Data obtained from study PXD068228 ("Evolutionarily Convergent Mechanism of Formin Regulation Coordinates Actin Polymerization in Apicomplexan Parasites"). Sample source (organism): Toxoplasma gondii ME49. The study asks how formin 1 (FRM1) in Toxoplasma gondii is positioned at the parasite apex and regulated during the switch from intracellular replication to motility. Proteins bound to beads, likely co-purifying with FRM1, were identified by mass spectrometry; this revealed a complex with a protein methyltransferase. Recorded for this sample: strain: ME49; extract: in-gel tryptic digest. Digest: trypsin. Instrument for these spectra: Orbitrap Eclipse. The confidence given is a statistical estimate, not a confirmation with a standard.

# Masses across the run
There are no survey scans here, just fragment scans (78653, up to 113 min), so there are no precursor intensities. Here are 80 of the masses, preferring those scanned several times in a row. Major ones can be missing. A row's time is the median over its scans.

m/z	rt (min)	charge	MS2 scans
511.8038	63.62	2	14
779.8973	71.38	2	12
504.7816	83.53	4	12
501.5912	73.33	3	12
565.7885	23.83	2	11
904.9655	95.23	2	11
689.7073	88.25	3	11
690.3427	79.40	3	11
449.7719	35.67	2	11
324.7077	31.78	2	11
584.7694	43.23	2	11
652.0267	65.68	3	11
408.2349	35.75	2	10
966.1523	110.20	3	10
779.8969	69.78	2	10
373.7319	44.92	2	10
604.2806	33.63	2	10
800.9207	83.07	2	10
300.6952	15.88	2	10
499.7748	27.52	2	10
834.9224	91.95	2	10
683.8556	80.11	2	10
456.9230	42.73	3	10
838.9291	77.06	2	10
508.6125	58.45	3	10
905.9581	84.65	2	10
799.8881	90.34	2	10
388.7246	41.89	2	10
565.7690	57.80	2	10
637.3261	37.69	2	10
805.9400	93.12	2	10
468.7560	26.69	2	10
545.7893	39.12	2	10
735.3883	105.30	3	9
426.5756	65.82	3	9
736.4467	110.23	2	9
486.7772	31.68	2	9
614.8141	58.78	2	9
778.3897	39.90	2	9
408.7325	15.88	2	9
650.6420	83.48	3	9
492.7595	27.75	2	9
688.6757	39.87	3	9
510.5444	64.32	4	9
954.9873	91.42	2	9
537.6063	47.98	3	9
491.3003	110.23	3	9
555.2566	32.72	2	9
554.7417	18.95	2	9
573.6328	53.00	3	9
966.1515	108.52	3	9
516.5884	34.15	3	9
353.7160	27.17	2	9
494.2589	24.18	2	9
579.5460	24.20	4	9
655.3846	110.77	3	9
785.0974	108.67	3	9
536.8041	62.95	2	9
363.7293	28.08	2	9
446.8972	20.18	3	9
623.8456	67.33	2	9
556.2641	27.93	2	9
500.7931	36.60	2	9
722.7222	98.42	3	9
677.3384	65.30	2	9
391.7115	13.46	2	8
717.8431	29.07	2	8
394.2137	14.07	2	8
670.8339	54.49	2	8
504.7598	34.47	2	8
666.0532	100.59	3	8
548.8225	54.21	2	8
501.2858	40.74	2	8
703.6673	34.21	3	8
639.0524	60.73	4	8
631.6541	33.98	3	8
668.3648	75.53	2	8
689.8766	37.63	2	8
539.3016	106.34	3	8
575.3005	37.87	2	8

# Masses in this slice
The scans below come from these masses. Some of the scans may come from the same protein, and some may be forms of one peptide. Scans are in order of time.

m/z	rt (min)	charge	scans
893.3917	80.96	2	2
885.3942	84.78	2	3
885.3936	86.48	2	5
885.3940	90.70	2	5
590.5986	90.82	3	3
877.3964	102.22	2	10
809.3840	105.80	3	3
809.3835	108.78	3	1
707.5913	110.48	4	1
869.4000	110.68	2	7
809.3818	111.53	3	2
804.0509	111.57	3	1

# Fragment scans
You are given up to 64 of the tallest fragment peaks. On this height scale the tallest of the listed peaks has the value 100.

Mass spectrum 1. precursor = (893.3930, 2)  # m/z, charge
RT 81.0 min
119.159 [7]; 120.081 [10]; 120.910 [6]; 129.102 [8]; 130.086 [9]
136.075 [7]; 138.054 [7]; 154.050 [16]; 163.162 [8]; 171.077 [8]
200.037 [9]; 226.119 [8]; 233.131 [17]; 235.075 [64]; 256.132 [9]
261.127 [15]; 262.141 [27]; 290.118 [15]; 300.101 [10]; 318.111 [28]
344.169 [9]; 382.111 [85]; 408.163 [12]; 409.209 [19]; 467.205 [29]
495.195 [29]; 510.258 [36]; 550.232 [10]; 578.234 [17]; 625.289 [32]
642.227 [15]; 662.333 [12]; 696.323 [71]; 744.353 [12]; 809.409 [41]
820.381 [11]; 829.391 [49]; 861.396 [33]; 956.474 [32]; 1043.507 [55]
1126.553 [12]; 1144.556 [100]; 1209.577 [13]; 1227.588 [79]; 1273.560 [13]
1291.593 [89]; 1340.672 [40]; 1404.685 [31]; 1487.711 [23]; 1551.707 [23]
Fragment annotation:
262.141,y2 +DK
409.209,y3 +F
510.258,y4 +T
625.289,y5 +D
696.323,y6 +A
809.409,y7 +I
956.474,y8 +F
1043.507,y9 +S
1144.556,y10 +T
1291.593,y11 +M[Oxidation]
1404.685,y12 +I
382.111,b3 +SMM[Dioxidation]
495.195,b4 +I
642.227,b5 +M[Oxidation]
129.102,y1-18
130.086,y1-17
1126.553,y10-18
1227.588,y11-64
1340.672,y12-64
578.234,b5-64
467.205,a4
861.396,prec-64^2
233.131,IM[Oxidation]-28 internal
261.127,IM[Oxidation] internal
408.163,MM[Dioxidation]I internal
120.081,immonium F
Call: SMM[Dioxidation]IM[Oxidation]TSFIADTFDK, moderate or SM[Dioxidation]MIM[Oxidation]TSFIADTFDK, very low
The doubt is over which residue is modified.
From: Histone H2B (TGME49_305160, A0A125YHE2)

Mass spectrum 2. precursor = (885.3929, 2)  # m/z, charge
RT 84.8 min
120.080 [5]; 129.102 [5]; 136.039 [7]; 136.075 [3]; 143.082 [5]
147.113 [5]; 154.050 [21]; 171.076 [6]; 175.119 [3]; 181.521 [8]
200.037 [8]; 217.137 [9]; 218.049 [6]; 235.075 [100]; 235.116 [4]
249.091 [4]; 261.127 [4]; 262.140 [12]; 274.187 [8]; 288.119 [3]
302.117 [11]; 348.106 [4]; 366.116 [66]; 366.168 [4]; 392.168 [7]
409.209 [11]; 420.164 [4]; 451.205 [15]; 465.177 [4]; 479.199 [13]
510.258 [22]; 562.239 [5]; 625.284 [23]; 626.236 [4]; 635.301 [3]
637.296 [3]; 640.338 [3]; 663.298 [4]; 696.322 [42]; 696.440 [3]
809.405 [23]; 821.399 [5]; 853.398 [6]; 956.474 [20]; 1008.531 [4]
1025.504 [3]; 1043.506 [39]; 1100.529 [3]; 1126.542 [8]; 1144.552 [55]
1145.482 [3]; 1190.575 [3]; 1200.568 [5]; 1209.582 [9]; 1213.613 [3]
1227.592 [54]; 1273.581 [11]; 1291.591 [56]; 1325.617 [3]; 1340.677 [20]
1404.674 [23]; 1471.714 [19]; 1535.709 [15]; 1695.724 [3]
Fragment annotation:
147.113,y1 +K
262.140,y2 +D
409.209,y3 +F
510.258,y4 +T
625.284,y5 +D
696.322,y6 +A
809.405,y7 +I
956.474,y8 +F
1043.506,y9 +S
1144.552,y10 +T
1291.591,y11 +M[Oxidation]
1404.674,y12 +I
1535.709,y13 +M
235.075,b2 +SM[Oxidation]
366.116,b3 +M
479.199,b4 +I
626.236,b5 +M[Oxidation]
129.102,y1-18
1025.504,y9-18
1126.542,y10-18
1227.592,y11-64
1273.581,y11-18
637.296,y11-18^2
1340.677,y12-64
1471.714,y13-64
171.076,b2-64
302.117,b3-64
348.106,b3-18
562.239,b5-64
451.205,a4
853.398,prec-64^2
249.091,M[Oxidation]T internal
261.127,IM[Oxidation] internal
288.119,ADT internal
392.168,M[Oxidation]MI internal
120.080,immonium F
Call: SM[Oxidation]MIM[Oxidation]TSFIADTFDK, very high
From: Histone H2B (TGME49_305160, A0A125YHE2)

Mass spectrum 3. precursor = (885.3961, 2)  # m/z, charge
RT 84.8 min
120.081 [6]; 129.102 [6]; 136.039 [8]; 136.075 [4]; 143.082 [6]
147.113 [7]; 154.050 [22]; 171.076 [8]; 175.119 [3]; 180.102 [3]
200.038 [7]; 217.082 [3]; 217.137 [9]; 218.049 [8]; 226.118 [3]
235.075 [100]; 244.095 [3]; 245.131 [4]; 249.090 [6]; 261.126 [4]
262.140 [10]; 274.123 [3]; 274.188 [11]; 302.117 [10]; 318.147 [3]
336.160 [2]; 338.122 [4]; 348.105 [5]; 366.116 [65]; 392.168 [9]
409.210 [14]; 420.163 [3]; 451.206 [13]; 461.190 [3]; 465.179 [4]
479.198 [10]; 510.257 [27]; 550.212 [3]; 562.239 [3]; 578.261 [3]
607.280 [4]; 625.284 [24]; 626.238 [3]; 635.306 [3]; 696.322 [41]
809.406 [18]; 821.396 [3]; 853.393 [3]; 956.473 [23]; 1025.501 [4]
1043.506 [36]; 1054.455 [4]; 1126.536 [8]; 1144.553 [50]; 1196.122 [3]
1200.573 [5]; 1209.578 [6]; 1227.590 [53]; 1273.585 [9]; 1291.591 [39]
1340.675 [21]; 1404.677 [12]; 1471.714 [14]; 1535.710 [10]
Same precursor as scan 2 and at about the same time. Recurring here: scan 2's y6, y7, y8, y9, y10, y11, y12 and y13.
Fragment annotation:
147.113,y1 +K
262.140,y2 +D
409.210,y3 +F
510.257,y4 +T
625.284,y5 +D
696.322,y6 +A
809.406,y7 +I
956.473,y8 +F
1043.506,y9 +S
1144.553,y10 +T
1291.591,y11 +M[Oxidation]
1404.677,y12 +I
1535.710,y13 +M
235.075,b2 +SM[Oxidation]
366.116,b3 +M
479.198,b4 +I
626.238,b5 +M[Oxidation]
129.102,y1-18
1025.501,y9-18
1126.536,y10-18
1227.590,y11-64
1273.585,y11-18
1340.675,y12-64
1471.714,y13-64
171.076,b2-64
302.117,b3-64
348.105,b3-18
461.190,b4-18
562.239,b5-64
338.122,a3
451.206,a4
853.393,prec-64^2
217.082,DT internal
217.137,MI-28 internal
245.131,MI internal
249.090,M[Oxidation]T internal
261.126,IM[Oxidation] internal
392.168,M[Oxidation]MI internal
120.081,immonium F
Call: SM[Oxidation]MIM[Oxidation]TSFIADTFDK, very high
From: Histone H2B (TGME49_305160, A0A125YHE2)

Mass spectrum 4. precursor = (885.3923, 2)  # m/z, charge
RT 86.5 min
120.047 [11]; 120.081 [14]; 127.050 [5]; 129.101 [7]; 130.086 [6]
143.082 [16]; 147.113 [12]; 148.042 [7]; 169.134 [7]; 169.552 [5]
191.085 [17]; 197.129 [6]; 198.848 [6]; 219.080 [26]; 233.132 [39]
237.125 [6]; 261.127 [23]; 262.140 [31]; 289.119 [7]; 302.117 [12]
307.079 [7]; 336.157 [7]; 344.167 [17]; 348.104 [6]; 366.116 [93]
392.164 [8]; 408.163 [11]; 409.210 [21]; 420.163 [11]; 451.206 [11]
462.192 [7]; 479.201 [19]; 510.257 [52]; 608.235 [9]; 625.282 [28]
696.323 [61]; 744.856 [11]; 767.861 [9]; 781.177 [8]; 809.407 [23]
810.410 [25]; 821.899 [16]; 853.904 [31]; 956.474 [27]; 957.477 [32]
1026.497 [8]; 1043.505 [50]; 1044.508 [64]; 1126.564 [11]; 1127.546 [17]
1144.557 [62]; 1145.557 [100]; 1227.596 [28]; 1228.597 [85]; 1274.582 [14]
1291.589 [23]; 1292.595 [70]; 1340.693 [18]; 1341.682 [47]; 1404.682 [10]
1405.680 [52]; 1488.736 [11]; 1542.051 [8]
Same precursor as scan 2, but 2 min later. A modification may sit on another residue here, which would move the fragments between the two sites. The peaks in common include scan 2's y5, y6, y7, y8, y9, y10, y11 and y12.
Fragment annotation:
147.113,y1 +K
262.140,y2 +D
409.210,y3 +F
510.257,y4 +T
625.282,y5 +D
696.323,y6 +A
809.407,y7 +I
956.474,y8 +F
1043.505,y9 +S
1144.557,y10 +T
1291.589,y11 +M[Oxidation]
1404.682,y12 +I
219.080,b2 +SM
366.116,b3 +M[Oxidation]
479.201,b4 +I
129.101,y1-18
130.086,y1-17
1227.596,y11-64
302.117,b3-64
348.104,b3-18
191.085,a2
451.206,a4
233.132,M[Oxidation]I-28 internal
261.127,M[Oxidation]I internal
336.157,TSF internal
408.163,M[Oxidation]IM[Oxidation] internal
120.081,immonium F
957.477,y8 13C
1044.508,y9 13C
Call: SMM[Oxidation]IM[Oxidation]TSFIADTFDK, very high
From: Histone H2B (TGME49_305160, A0A125YHE2)

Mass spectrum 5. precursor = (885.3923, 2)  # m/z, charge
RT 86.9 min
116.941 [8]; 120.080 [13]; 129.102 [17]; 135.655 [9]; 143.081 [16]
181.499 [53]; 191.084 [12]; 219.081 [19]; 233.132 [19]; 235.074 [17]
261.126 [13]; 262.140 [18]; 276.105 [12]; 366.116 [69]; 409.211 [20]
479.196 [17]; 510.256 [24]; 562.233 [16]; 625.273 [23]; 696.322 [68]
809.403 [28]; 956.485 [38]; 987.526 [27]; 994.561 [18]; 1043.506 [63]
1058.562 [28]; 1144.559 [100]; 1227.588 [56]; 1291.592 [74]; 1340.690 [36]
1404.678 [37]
Same precursor as scan 4 and at about the same time. Shared peaks include scan 4's y4, y6, y7, y8, y9, y10, y11 and y12.
Fragment annotation:
262.140,y2 +DK
409.211,y3 +F
510.256,y4 +T
696.322,y6 +AD
809.403,y7 +I
956.485,y8 +F
1043.506,y9 +S
1144.559,y10 +T
1291.592,y11 +M[Oxidation]
1404.678,y12 +I
219.081,b2 +SM
366.116,b3 +M[Oxidation]
479.196,b4 +I
129.102,y1-18
1227.588,y11-64
191.084,a2
233.132,M[Oxidation]I-28 internal
261.126,M[Oxidation]I internal
120.080,immonium F
Call: SMM[Oxidation]IM[Oxidation]TSFIADTFDK, moderate or SM[Oxidation]MIM[Oxidation]TSFIADTFDK, very low
The doubt is over which residue is modified.
From: Histone H2B (TGME49_305160, A0A125YHE2)

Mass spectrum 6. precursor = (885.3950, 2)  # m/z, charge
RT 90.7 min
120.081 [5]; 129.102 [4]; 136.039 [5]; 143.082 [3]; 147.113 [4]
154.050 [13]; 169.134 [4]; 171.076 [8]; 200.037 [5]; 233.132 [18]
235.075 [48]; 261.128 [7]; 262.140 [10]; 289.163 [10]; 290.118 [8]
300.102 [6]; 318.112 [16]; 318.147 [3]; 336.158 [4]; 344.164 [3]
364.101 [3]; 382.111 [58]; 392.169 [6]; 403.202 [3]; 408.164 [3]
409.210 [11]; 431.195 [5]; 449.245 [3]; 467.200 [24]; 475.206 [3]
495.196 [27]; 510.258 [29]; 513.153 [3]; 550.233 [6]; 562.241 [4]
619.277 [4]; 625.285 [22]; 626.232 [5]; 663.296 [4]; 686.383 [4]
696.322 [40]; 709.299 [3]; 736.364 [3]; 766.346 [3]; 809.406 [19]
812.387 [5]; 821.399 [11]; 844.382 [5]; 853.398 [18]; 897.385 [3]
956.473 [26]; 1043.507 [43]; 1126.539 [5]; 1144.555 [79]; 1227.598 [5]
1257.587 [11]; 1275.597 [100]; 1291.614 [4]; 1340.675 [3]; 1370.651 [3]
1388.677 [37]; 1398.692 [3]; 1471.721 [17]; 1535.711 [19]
The same precursor as scan 3, but 6 min later. A modification may sit on another residue here, which would move the fragments between the two sites. The peaks in common include scan 3's y4, y5, y6, y7, y8, y9, y10 and y13.
Fragment annotation:
147.113,y1 +K
262.140,y2 +D
409.210,y3 +F
510.258,y4 +T
625.285,y5 +D
696.322,y6 +A
809.406,y7 +I
956.473,y8 +F
1043.507,y9 +S
1144.555,y10 +T
1275.597,y11 +M
1388.677,y12 +I
1535.711,y13 +M[Oxidation]
235.075,b2 +SM[Oxidation]
382.111,b3 +M[Oxidation]
495.196,b4 +I
626.232,b5 +M
129.102,y1-18
1126.539,y10-18
1257.587,y11-18
1471.721,y13-64
171.076,b2-64
318.112,b3-64
364.101,b3-18
431.195,b4-64
562.241,b5-64
897.385,b8-64
467.200,a4
853.398,prec-64^2
233.132,M[Oxidation]I-28 internal
261.128,M[Oxidation]I internal
318.147,TSF-18 internal
336.158,TSF internal
392.169,M[Oxidation]IM internal
408.164,M[Oxidation]M[Oxidation]I internal
120.081,immonium F
Call: SM[Oxidation]M[Oxidation]IMTSFIADTFDK, very high
From: Histone H2B (TGME49_305160, A0A125YHE2)

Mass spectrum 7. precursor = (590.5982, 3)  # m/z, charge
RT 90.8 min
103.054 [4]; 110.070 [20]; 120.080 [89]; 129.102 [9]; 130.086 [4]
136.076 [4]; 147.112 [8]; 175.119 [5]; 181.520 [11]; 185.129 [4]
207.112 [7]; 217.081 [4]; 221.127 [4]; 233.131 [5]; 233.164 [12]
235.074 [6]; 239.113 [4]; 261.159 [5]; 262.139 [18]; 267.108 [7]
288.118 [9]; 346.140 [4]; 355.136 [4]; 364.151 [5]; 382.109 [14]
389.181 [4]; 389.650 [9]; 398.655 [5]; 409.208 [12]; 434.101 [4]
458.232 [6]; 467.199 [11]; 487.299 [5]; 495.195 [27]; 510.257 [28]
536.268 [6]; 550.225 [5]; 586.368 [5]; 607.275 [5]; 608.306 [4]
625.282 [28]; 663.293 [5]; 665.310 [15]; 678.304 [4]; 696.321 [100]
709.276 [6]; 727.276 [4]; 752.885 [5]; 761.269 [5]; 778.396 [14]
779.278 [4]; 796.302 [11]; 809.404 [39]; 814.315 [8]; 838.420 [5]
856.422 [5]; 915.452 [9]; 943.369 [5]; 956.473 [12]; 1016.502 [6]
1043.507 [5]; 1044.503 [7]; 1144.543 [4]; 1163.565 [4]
The same neutral mass as scan 2, in a different charge state, but 6 min later. A modification may sit on another residue here, which would move the fragments between the two sites. Shared peaks include that scan's y3, y4, y5, y6, y7, y8, y9 and y10.
Fragment annotation:
147.112,y1 +K
262.139,y2 +D
409.208,y3 +F
510.257,y4 +T
625.282,y5 +D
696.321,y6 +A
809.404,y7 +I
956.473,y8 +F
1043.507,y9 +S
1144.543,y10 +T
235.074,b2 +SM[Oxidation]
382.109,b3 +M[Oxidation]
495.195,b4 +I
727.276,b6 +MT
814.315,b7 +S
129.102,y1-18
130.086,y1-17
607.275,y5-18
678.304,y6-18
709.276,b6-18
796.302,b7-18
943.369,b8-18
467.199,a4
185.129,IA internal
217.081,DT internal
233.164,FI-28 internal
261.159,FI internal
288.118,ADT internal
346.140,DTF-18 internal
364.151,DTF internal
120.080,immonium F
1044.503,y9 13C
Call: SM[Oxidation]M[Oxidation]IMTSFIADTFDK, very high
From: Histone H2B (TGME49_305160, A0A125YHE2)

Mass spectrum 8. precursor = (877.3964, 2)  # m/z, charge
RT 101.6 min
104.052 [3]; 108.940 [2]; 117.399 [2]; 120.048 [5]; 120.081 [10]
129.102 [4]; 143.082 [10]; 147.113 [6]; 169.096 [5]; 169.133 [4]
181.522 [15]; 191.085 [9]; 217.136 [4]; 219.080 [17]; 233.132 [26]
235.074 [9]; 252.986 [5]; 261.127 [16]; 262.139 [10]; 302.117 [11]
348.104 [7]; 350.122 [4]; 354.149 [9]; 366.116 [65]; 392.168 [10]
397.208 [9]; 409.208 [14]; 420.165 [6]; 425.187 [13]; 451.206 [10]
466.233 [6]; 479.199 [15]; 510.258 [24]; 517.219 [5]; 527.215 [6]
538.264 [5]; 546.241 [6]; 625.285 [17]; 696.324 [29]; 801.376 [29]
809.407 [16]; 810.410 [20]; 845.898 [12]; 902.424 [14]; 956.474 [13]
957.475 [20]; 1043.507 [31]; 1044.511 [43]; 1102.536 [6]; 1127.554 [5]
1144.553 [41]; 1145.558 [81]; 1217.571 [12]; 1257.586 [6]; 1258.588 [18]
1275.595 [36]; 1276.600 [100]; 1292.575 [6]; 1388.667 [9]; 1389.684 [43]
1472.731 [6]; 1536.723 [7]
Relative to scan 4, the neutral mass is about 15.99 Da lighter. Shared peaks include scan 4's y3, y4, y5, y6, y7, y8, y9 and y10. Shifted by that mass: that scan's y11 to 1275.595, y12 to 1388.667.
Fragment annotation:
147.113,y1 +K
262.139,y2 +D
409.208,y3 +F
510.258,y4 +T
625.285,y5 +D
696.324,y6 +A
809.407,y7 +I
956.474,y8 +F
1043.507,y9 +S
1144.553,y10 +T
1275.595,y11 +M
1388.667,y12 +I
219.080,b2 +SM
366.116,b3 +M[Oxidation]
479.199,b4 +I
129.102,y1-18
1257.586,y11-18
302.117,b3-64
348.104,b3-18
546.241,b5-64
191.085,a2
451.206,a4
392.168,MM[Oxidation]I internal
104.052,immonium M
120.081,immonium F
Call: SMM[Oxidation]IMTSFIADTFDK, high or SM[Oxidation]MIMTSFIADTFDK, very low
The doubt is over which residue is modified.
From: Histone H2B (TGME49_305160, A0A125YHE2)

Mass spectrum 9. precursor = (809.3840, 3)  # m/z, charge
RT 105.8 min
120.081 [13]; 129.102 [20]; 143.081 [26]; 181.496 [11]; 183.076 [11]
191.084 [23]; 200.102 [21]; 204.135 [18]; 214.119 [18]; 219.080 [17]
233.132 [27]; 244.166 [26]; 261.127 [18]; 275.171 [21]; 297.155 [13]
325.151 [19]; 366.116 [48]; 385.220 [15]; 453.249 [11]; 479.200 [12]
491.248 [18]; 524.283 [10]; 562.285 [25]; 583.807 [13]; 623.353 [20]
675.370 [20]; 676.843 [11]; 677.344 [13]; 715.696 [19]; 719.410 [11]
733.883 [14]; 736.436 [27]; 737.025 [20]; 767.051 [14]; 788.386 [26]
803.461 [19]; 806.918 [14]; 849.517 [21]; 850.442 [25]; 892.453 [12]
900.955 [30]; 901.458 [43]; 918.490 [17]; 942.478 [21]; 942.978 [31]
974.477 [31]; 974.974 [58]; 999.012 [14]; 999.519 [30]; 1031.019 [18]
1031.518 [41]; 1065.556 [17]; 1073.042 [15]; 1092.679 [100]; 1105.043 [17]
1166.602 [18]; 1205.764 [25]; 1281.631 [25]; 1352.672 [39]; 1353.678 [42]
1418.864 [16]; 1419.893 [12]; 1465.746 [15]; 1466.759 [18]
Against scan 3, this peptide measures about 656.35 Da heavier. Shared peaks include that scan's b3 and b4. Shifted by that mass: scan 3's y1 to 803.461 (y8 here), y2 to 918.490 (y9 here), y3 to 1065.556 (y10 here), y4 to 1166.602 (y11 here), y5 to 1281.631 (y12 here).
Fragment annotation:
204.135,y2 +GK
275.171,y3 +A
491.248,y5 +SE
562.285,y6 +A
675.370,y7 +I
803.461,y8 +K
918.490,y9 +D
1065.556,y10 +F
1166.602,y11 +T
583.807,y11^2
1281.631,y12 +D
1352.672,y13 +A
676.843,y13^2
1465.746,y14 +I
806.918,y15^2 +F
850.442,y16^2 +S
900.955,y17^2 +T
974.477,y18^2 +M[Oxidation]
1031.019,y19^2 +I
219.080,b2 +SM
366.116,b3 +M[Oxidation]
479.200,b4 +I
129.102,y1-18
901.458,y9-17
524.283,y10-18^2
892.453,y17-17^2
942.478,y18-64^2
999.012,y19-64^2
191.084,a2
120.081,immonium F
677.344,y13^2 13C
942.978,y18-64^2 13C
974.974,y18^2 13C
999.519,y19-64^2 13C
1031.518,y19^2 13C
1353.678,y13 13C
1466.759,y14 13C
Call: SMM[Oxidation]IM[Oxidation]TSFIADTFDKIASEAGK, very high
From: Histone H2B (TGME49_305160, A0A125YHE2)

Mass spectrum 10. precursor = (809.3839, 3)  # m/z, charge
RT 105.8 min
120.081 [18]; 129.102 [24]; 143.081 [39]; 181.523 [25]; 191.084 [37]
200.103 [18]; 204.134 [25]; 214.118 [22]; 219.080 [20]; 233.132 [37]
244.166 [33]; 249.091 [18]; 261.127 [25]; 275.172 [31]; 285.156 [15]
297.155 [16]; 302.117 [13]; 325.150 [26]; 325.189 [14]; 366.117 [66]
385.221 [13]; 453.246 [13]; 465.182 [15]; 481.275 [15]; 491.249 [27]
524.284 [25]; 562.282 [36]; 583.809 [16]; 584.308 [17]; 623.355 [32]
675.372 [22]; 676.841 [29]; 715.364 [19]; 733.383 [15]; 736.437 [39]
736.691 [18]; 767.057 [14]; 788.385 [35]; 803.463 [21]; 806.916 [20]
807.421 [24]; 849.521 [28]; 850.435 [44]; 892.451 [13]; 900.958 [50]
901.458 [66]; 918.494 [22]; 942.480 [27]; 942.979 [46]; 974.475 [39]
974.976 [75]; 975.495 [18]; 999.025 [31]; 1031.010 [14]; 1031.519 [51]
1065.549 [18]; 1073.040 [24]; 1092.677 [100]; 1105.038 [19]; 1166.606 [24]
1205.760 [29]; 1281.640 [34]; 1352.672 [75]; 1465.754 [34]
Same precursor as scan 9 and at about the same time. The peaks in common include scan 9's y13, y13^2, y14, y15^2, y16^2, y17^2, y18^2 and y19^2.
Fragment annotation:
204.134,y2 +GK
275.172,y3 +A
491.249,y5 +SE
562.282,y6 +A
675.372,y7 +I
803.463,y8 +K
918.494,y9 +D
1065.549,y10 +F
1166.606,y11 +T
583.809,y11^2
1281.640,y12 +D
1352.672,y13 +A
676.841,y13^2
1465.754,y14 +I
733.383,y14^2
806.916,y15^2 +F
850.435,y16^2 +S
900.958,y17^2 +T
974.475,y18^2 +M[Oxidation]
1031.010,y19^2 +I
736.691,y20^3 +M[Oxidation]
219.080,b2 +SM
366.117,b3 +M[Oxidation]
129.102,y1-18
901.458,y9-17
524.284,y10-18^2
892.451,y17-17^2
942.480,y18-64^2
302.117,b3-64
191.084,a2
233.132,M[Oxidation]I-28 internal
249.091,M[Oxidation]T internal
261.127,M[Oxidation]I internal
120.081,immonium F
584.308,y11^2 13C
807.421,y15^2 13C
942.979,y18-64^2 13C
974.976,y18^2 13C
Call: SMM[Oxidation]IM[Oxidation]TSFIADTFDKIASEAGK, high
From: Histone H2B (TGME49_305160, A0A125YHE2)

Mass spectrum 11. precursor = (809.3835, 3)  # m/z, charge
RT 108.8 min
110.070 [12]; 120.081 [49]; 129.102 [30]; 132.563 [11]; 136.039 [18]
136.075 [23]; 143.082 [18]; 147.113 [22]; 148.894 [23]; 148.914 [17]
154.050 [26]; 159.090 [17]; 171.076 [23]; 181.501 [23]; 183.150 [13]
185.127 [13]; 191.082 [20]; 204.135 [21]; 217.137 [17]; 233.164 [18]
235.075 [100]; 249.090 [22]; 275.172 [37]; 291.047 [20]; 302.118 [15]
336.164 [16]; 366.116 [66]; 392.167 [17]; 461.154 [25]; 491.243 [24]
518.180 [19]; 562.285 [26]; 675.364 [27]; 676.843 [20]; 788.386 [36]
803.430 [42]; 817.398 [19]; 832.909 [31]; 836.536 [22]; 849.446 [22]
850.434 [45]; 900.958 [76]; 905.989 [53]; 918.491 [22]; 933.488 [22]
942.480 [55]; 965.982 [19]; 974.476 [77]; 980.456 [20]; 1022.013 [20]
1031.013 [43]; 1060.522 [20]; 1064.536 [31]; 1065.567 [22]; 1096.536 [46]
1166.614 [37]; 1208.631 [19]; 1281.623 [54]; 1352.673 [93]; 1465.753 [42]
Same precursor as scan 10, but 3 min later. A modification may sit on another residue here, which would move the fragments between the two sites. The peaks in common include that scan's y11, y13, y13^2, y14, y16^2, y17^2, y18^2 and y19^2.
Fragment annotation:
147.113,y1 +K
204.135,y2 +G
275.172,y3 +A
491.243,y5 +SE
562.285,y6 +A
675.364,y7 +I
918.491,y9 +DK
1065.567,y10 +F
1166.614,y11 +T
1352.673,y13 +AD
676.843,y13^2
1465.753,y14 +I
850.434,y16^2 +SF
900.958,y17^2 +T
974.476,y18^2 +M[Oxidation]
1031.013,y19^2 +I
1096.536,y20^2 +M
235.075,b2 +SM[Oxidation]
366.116,b3 +M
129.102,y1-18
942.480,y18-64^2
1022.013,y19-18^2
1064.536,y20-64^2
171.076,b2-64
302.118,b3-64
249.090,M[Oxidation]T internal
392.167,M[Oxidation]MI internal
120.081,immonium F
Call: SM[Oxidation]MIM[Oxidation]TSFIADTFDKIASEAGK, very high
From: Histone H2B (TGME49_305160, A0A125YHE2)

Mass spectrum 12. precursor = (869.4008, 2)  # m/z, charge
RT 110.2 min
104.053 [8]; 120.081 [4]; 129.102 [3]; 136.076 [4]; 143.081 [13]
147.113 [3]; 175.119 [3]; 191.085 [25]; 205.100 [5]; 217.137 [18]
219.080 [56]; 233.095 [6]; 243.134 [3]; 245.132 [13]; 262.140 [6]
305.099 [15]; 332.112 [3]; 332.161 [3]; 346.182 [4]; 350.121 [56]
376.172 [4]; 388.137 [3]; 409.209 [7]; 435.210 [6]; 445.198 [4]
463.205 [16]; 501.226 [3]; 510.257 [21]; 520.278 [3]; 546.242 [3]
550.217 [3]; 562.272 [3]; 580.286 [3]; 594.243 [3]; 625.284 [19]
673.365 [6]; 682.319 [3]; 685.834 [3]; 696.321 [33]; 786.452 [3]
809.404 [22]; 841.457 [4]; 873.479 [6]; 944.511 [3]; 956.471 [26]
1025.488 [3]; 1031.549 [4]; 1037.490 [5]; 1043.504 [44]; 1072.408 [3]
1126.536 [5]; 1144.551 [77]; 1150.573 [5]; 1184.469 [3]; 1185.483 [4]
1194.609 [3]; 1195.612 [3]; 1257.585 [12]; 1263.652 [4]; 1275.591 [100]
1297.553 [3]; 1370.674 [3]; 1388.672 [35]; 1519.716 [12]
Compared with scan 8, this peptide measures about 15.99 Da lighter. The peaks in common include that scan's y5, y6, y7, y8, y9, y10, y11 and y12. Moved by the same mass: scan 8's b3 to 350.121, b4 to 463.205.
Fragment annotation:
147.113,y1 +K
262.140,y2 +D
409.209,y3 +F
510.257,y4 +T
625.284,y5 +D
696.321,y6 +A
809.404,y7 +I
956.471,y8 +F
1043.504,y9 +S
1144.551,y10 +T
1275.591,y11 +M
1388.672,y12 +I
1519.716,y13 +M
219.080,b2 +SM
350.121,b3 +M
463.205,b4 +I
594.243,b5 +M
129.102,y1-18
1025.488,y9-18
1126.536,y10-18
1257.585,y11-18
1370.674,y12-18
685.834,y12-18^2
332.112,b3-18
445.198,b4-18
191.085,a2
435.210,a4
205.100,MT-28 internal
217.137,MI-28 internal
233.095,MT internal
245.132,MI internal
346.182,IMT internal
376.172,MMI internal
104.053,immonium M
120.081,immonium F
Call: SMMIMTSFIADTFDK, very high
From: Histone H2B (TGME49_305160, A0A125YHE2)

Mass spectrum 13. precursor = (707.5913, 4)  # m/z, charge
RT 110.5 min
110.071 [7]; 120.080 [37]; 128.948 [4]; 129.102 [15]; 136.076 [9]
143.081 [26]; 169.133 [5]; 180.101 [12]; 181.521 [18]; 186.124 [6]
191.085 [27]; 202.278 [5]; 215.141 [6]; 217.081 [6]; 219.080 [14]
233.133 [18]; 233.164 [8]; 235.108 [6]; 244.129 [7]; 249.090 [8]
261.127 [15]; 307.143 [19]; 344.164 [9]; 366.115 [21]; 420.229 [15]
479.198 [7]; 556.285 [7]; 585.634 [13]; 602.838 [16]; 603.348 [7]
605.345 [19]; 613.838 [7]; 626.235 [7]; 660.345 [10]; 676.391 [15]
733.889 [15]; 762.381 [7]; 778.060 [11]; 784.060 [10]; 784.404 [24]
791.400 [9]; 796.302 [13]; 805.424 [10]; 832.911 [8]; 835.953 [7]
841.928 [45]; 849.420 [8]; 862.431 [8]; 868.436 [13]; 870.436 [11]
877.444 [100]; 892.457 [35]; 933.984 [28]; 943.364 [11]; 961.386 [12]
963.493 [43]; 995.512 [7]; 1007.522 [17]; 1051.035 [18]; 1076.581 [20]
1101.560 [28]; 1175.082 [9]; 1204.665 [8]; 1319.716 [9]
Against scan 9, the neutral mass is about 401.21 Da heavier. The peaks in common include that scan's b2, b3 and b4. Moved by the same mass: that scan's y2 to 605.345 (y5 here), y3 to 676.391 (y6 here), y5 to 892.457 (y8 here), y6 to 963.493 (y9 here), y7 to 1076.581 (y10 here).
Fragment annotation:
307.143,y2 +C[Carbamidomethyl]K
420.229,y3 +L
605.345,y5 +GK
676.391,y6 +A
805.424,y7 +E
892.457,y8 +S
963.493,y9 +A
1076.581,y10 +I
1204.665,y11 +K
602.838,y11^2
1319.716,y12 +D
660.345,y12^2
733.889,y13^2 +F
784.404,y14^2 +T
841.928,y15^2 +D
877.444,y16^2 +A
933.984,y17^2 +I
1007.522,y18^2 +F
1051.035,y19^2 +S
1101.560,y20^2 +T
1175.082,y21^2 +M[Oxidation]
870.436,y23^3 +M[Oxidation]I
219.080,b2 +SM
366.115,b3 +M[Oxidation]
479.198,b4 +I
626.235,b5 +M[Oxidation]
961.386,b8 +TSF
129.102,y1-18
832.911,y15-18^2
868.436,y16-18^2
796.302,b7-18
943.364,b8-18
191.085,a2
186.124,GK internal
217.081,DT internal
233.133,M[Oxidation]I-28 internal
235.108,SF internal
244.129,DK internal
249.090,M[Oxidation]T internal
261.127,M[Oxidation]I internal
120.080,immonium F
Call: SMM[Oxidation]IM[Oxidation]TSFIADTFDKIASEAGKLC[Carbamidomethyl]K, very high
From: Histone H2B (TGME49_305160, A0A125YHE2)

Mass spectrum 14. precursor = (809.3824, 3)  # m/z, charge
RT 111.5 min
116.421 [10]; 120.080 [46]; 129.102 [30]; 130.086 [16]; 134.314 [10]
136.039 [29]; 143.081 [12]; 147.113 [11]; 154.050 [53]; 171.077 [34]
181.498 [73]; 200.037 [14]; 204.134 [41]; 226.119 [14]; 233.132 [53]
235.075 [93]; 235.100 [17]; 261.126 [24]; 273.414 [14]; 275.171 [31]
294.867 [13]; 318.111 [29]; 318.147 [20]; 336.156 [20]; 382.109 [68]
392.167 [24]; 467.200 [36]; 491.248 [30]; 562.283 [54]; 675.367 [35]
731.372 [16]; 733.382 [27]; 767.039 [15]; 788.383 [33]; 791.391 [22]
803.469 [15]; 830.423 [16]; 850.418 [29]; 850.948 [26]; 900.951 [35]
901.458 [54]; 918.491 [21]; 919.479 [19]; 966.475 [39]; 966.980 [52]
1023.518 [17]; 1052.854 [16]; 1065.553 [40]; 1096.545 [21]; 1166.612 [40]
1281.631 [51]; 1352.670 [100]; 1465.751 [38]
Same precursor as scan 11, but 3 min later. A modification may sit on another residue here, which would move the fragments between the two sites. Shared peaks include that scan's y7, y9, y10, y11, y13, y14, y17^2 and y20^2.
Fragment annotation:
147.113,y1 +K
204.134,y2 +G
275.171,y3 +A
491.248,y5 +SE
562.283,y6 +A
675.367,y7 +I
803.469,y8 +K
918.491,y9 +D
1065.553,y10 +F
1166.612,y11 +T
1281.631,y12 +D
1352.670,y13 +A
1465.751,y14 +I
733.382,y14^2
900.951,y17^2 +TSF
966.475,y18^2 +M
1096.545,y20^2 +M[Oxidation]I
235.075,b2 +SM[Oxidation]
382.109,b3 +M[Oxidation]
129.102,y1-18
130.086,y1-17
901.458,y9-17
171.077,b2-64
318.111,b3-64
233.132,M[Oxidation]I-28 internal
261.126,M[Oxidation]I internal
318.147,TSF-18 internal
336.156,TSF internal
392.167,M[Oxidation]IM internal
120.080,immonium F
966.980,y18^2 13C
Call: SM[Oxidation]M[Oxidation]IMTSFIADTFDKIASEAGK, very high
From: Histone H2B (TGME49_305160, A0A125YHE2)

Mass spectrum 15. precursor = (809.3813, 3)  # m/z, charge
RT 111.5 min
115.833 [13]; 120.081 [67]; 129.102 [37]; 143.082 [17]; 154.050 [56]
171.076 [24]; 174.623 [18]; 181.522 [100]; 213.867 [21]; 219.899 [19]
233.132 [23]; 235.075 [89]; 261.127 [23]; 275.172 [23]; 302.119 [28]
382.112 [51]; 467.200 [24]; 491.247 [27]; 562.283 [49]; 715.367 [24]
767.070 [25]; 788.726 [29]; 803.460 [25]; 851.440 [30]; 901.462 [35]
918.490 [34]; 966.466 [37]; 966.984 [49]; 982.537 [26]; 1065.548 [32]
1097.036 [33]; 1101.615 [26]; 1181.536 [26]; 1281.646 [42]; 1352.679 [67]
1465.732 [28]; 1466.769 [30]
Same precursor as scan 14 and at about the same time. Recurring here: that scan's y6, y8, y9, y10, y12, y13, y14 and y18^2.
Fragment annotation:
275.172,y3 +AGK
491.247,y5 +SE
562.283,y6 +A
803.460,y8 +KI
918.490,y9 +D
1065.548,y10 +F
1281.646,y12 +DT
1352.679,y13 +A
1465.732,y14 +I
966.466,y18^2
235.075,b2 +SM[Oxidation]
382.112,b3 +M[Oxidation]
129.102,y1-18
901.462,y9-17
171.076,b2-64
233.132,M[Oxidation]I-28 internal
261.127,M[Oxidation]I internal
467.200,MTSF internal
120.081,immonium F
Call: SM[Oxidation]M[Oxidation]IMTSFIADTFDKIASEAGK, very high
From: Histone H2B (TGME49_305160, A0A125YHE2)

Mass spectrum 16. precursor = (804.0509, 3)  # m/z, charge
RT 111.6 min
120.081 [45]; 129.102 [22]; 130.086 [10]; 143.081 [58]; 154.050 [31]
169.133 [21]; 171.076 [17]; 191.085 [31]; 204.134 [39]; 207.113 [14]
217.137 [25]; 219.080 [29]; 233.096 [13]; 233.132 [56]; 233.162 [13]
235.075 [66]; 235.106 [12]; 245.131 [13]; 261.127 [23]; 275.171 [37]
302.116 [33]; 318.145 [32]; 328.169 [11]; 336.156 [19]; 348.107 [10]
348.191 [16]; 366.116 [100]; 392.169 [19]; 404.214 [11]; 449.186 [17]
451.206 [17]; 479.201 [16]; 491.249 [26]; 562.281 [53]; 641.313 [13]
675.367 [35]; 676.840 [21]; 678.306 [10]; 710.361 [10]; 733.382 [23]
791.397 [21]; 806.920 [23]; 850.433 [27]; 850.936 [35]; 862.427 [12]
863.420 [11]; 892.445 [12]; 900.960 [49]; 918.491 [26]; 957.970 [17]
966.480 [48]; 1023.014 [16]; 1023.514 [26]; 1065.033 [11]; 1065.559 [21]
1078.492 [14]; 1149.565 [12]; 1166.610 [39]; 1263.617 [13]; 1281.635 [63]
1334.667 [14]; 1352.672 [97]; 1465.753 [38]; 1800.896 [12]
Against scan 15, the neutral mass is about 15.99 Da lighter. Shared peaks include that scan's y5, y6, y9, y10, y12, y13, y14 and y18^2. Shifted by that mass: that scan's b3 to 366.116.
Fragment annotation:
204.134,y2 +GK
275.171,y3 +A
404.214,y4 +E
491.249,y5 +S
562.281,y6 +A
675.367,y7 +I
918.491,y9 +DK
1065.559,y10 +F
1166.610,y11 +T
1281.635,y12 +D
641.313,y12^2
1352.672,y13 +A
676.840,y13^2
1465.753,y14 +I
733.382,y14^2
806.920,y15^2 +F
850.433,y16^2 +S
1800.896,y17 +T
900.960,y17^2
966.480,y18^2 +M
1023.014,y19^2 +I
235.075,b2 +SM[Oxidation]
366.116,b3 +M
479.201,b4 +I
129.102,y1-18
130.086,y1-17
1149.565,y11-17
1263.617,y12-18
1334.667,y13-18
892.445,y17-17^2
957.970,y18-17^2
171.076,b2-64
302.116,b3-64
348.107,b3-18
451.206,a4
207.113,SF-28 internal
217.137,MI-28 internal
233.096,MT internal
235.106,SF internal
245.131,MI internal
318.145,TSF-18 internal
336.156,TSF internal
348.191,SFI internal
392.169,M[Oxidation]MI internal
120.081,immonium F
850.936,y16^2 13C
1023.514,y19^2 13C
Call: SM[Oxidation]MIMTSFIADTFDKIASEAGK, low or SMM[Oxidation]IMTSFIADTFDKIASEAGK, low
The doubt is over which residue is modified.
From: Histone H2B (TGME49_305160, A0A125YHE2)

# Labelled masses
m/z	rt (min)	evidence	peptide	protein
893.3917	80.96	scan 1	SMM[Dioxidation]IM[Oxidation]TSFIADTFDK (site uncertain)	Histone H2B (A0A125YHE2)
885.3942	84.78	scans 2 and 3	SM[Oxidation]MIM[Oxidation]TSFIADTFDK	Histone H2B (A0A125YHE2)
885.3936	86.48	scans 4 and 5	SMM[Oxidation]IM[Oxidation]TSFIADTFDK	Histone H2B (A0A125YHE2)
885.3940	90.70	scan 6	SM[Oxidation]M[Oxidation]IMTSFIADTFDK	Histone H2B (A0A125YHE2)
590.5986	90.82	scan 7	SM[Oxidation]M[Oxidation]IMTSFIADTFDK	Histone H2B (A0A125YHE2)
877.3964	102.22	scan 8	SMM[Oxidation]IMTSFIADTFDK (site uncertain)	Histone H2B (A0A125YHE2)
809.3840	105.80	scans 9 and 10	SMM[Oxidation]IM[Oxidation]TSFIADTFDKIASEAGK	Histone H2B (A0A125YHE2)
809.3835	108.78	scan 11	SM[Oxidation]MIM[Oxidation]TSFIADTFDKIASEAGK	Histone H2B (A0A125YHE2)
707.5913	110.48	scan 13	SMM[Oxidation]IM[Oxidation]TSFIADTFDKIASEAGKLC[Carbamidomethyl]K	Histone H2B (A0A125YHE2)
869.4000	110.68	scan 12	SMMIMTSFIADTFDK	Histone H2B (A0A125YHE2)
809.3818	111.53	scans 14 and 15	SM[Oxidation]M[Oxidation]IMTSFIADTFDKIASEAGK	Histone H2B (A0A125YHE2)
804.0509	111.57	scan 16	SM[Oxidation]MIMTSFIADTFDKIASEAGK (site uncertain)	Histone H2B (A0A125YHE2)

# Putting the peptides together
- Scans 1, 2, 3, 4, 5, 6, 7, 8, 9, 10, 11, 12, 13, 14, 15 and 16: 3 peptides of Histone H2B (TGME49_305160, A0A125YHE2). These scans cover residues 50-74 of its 116 residues.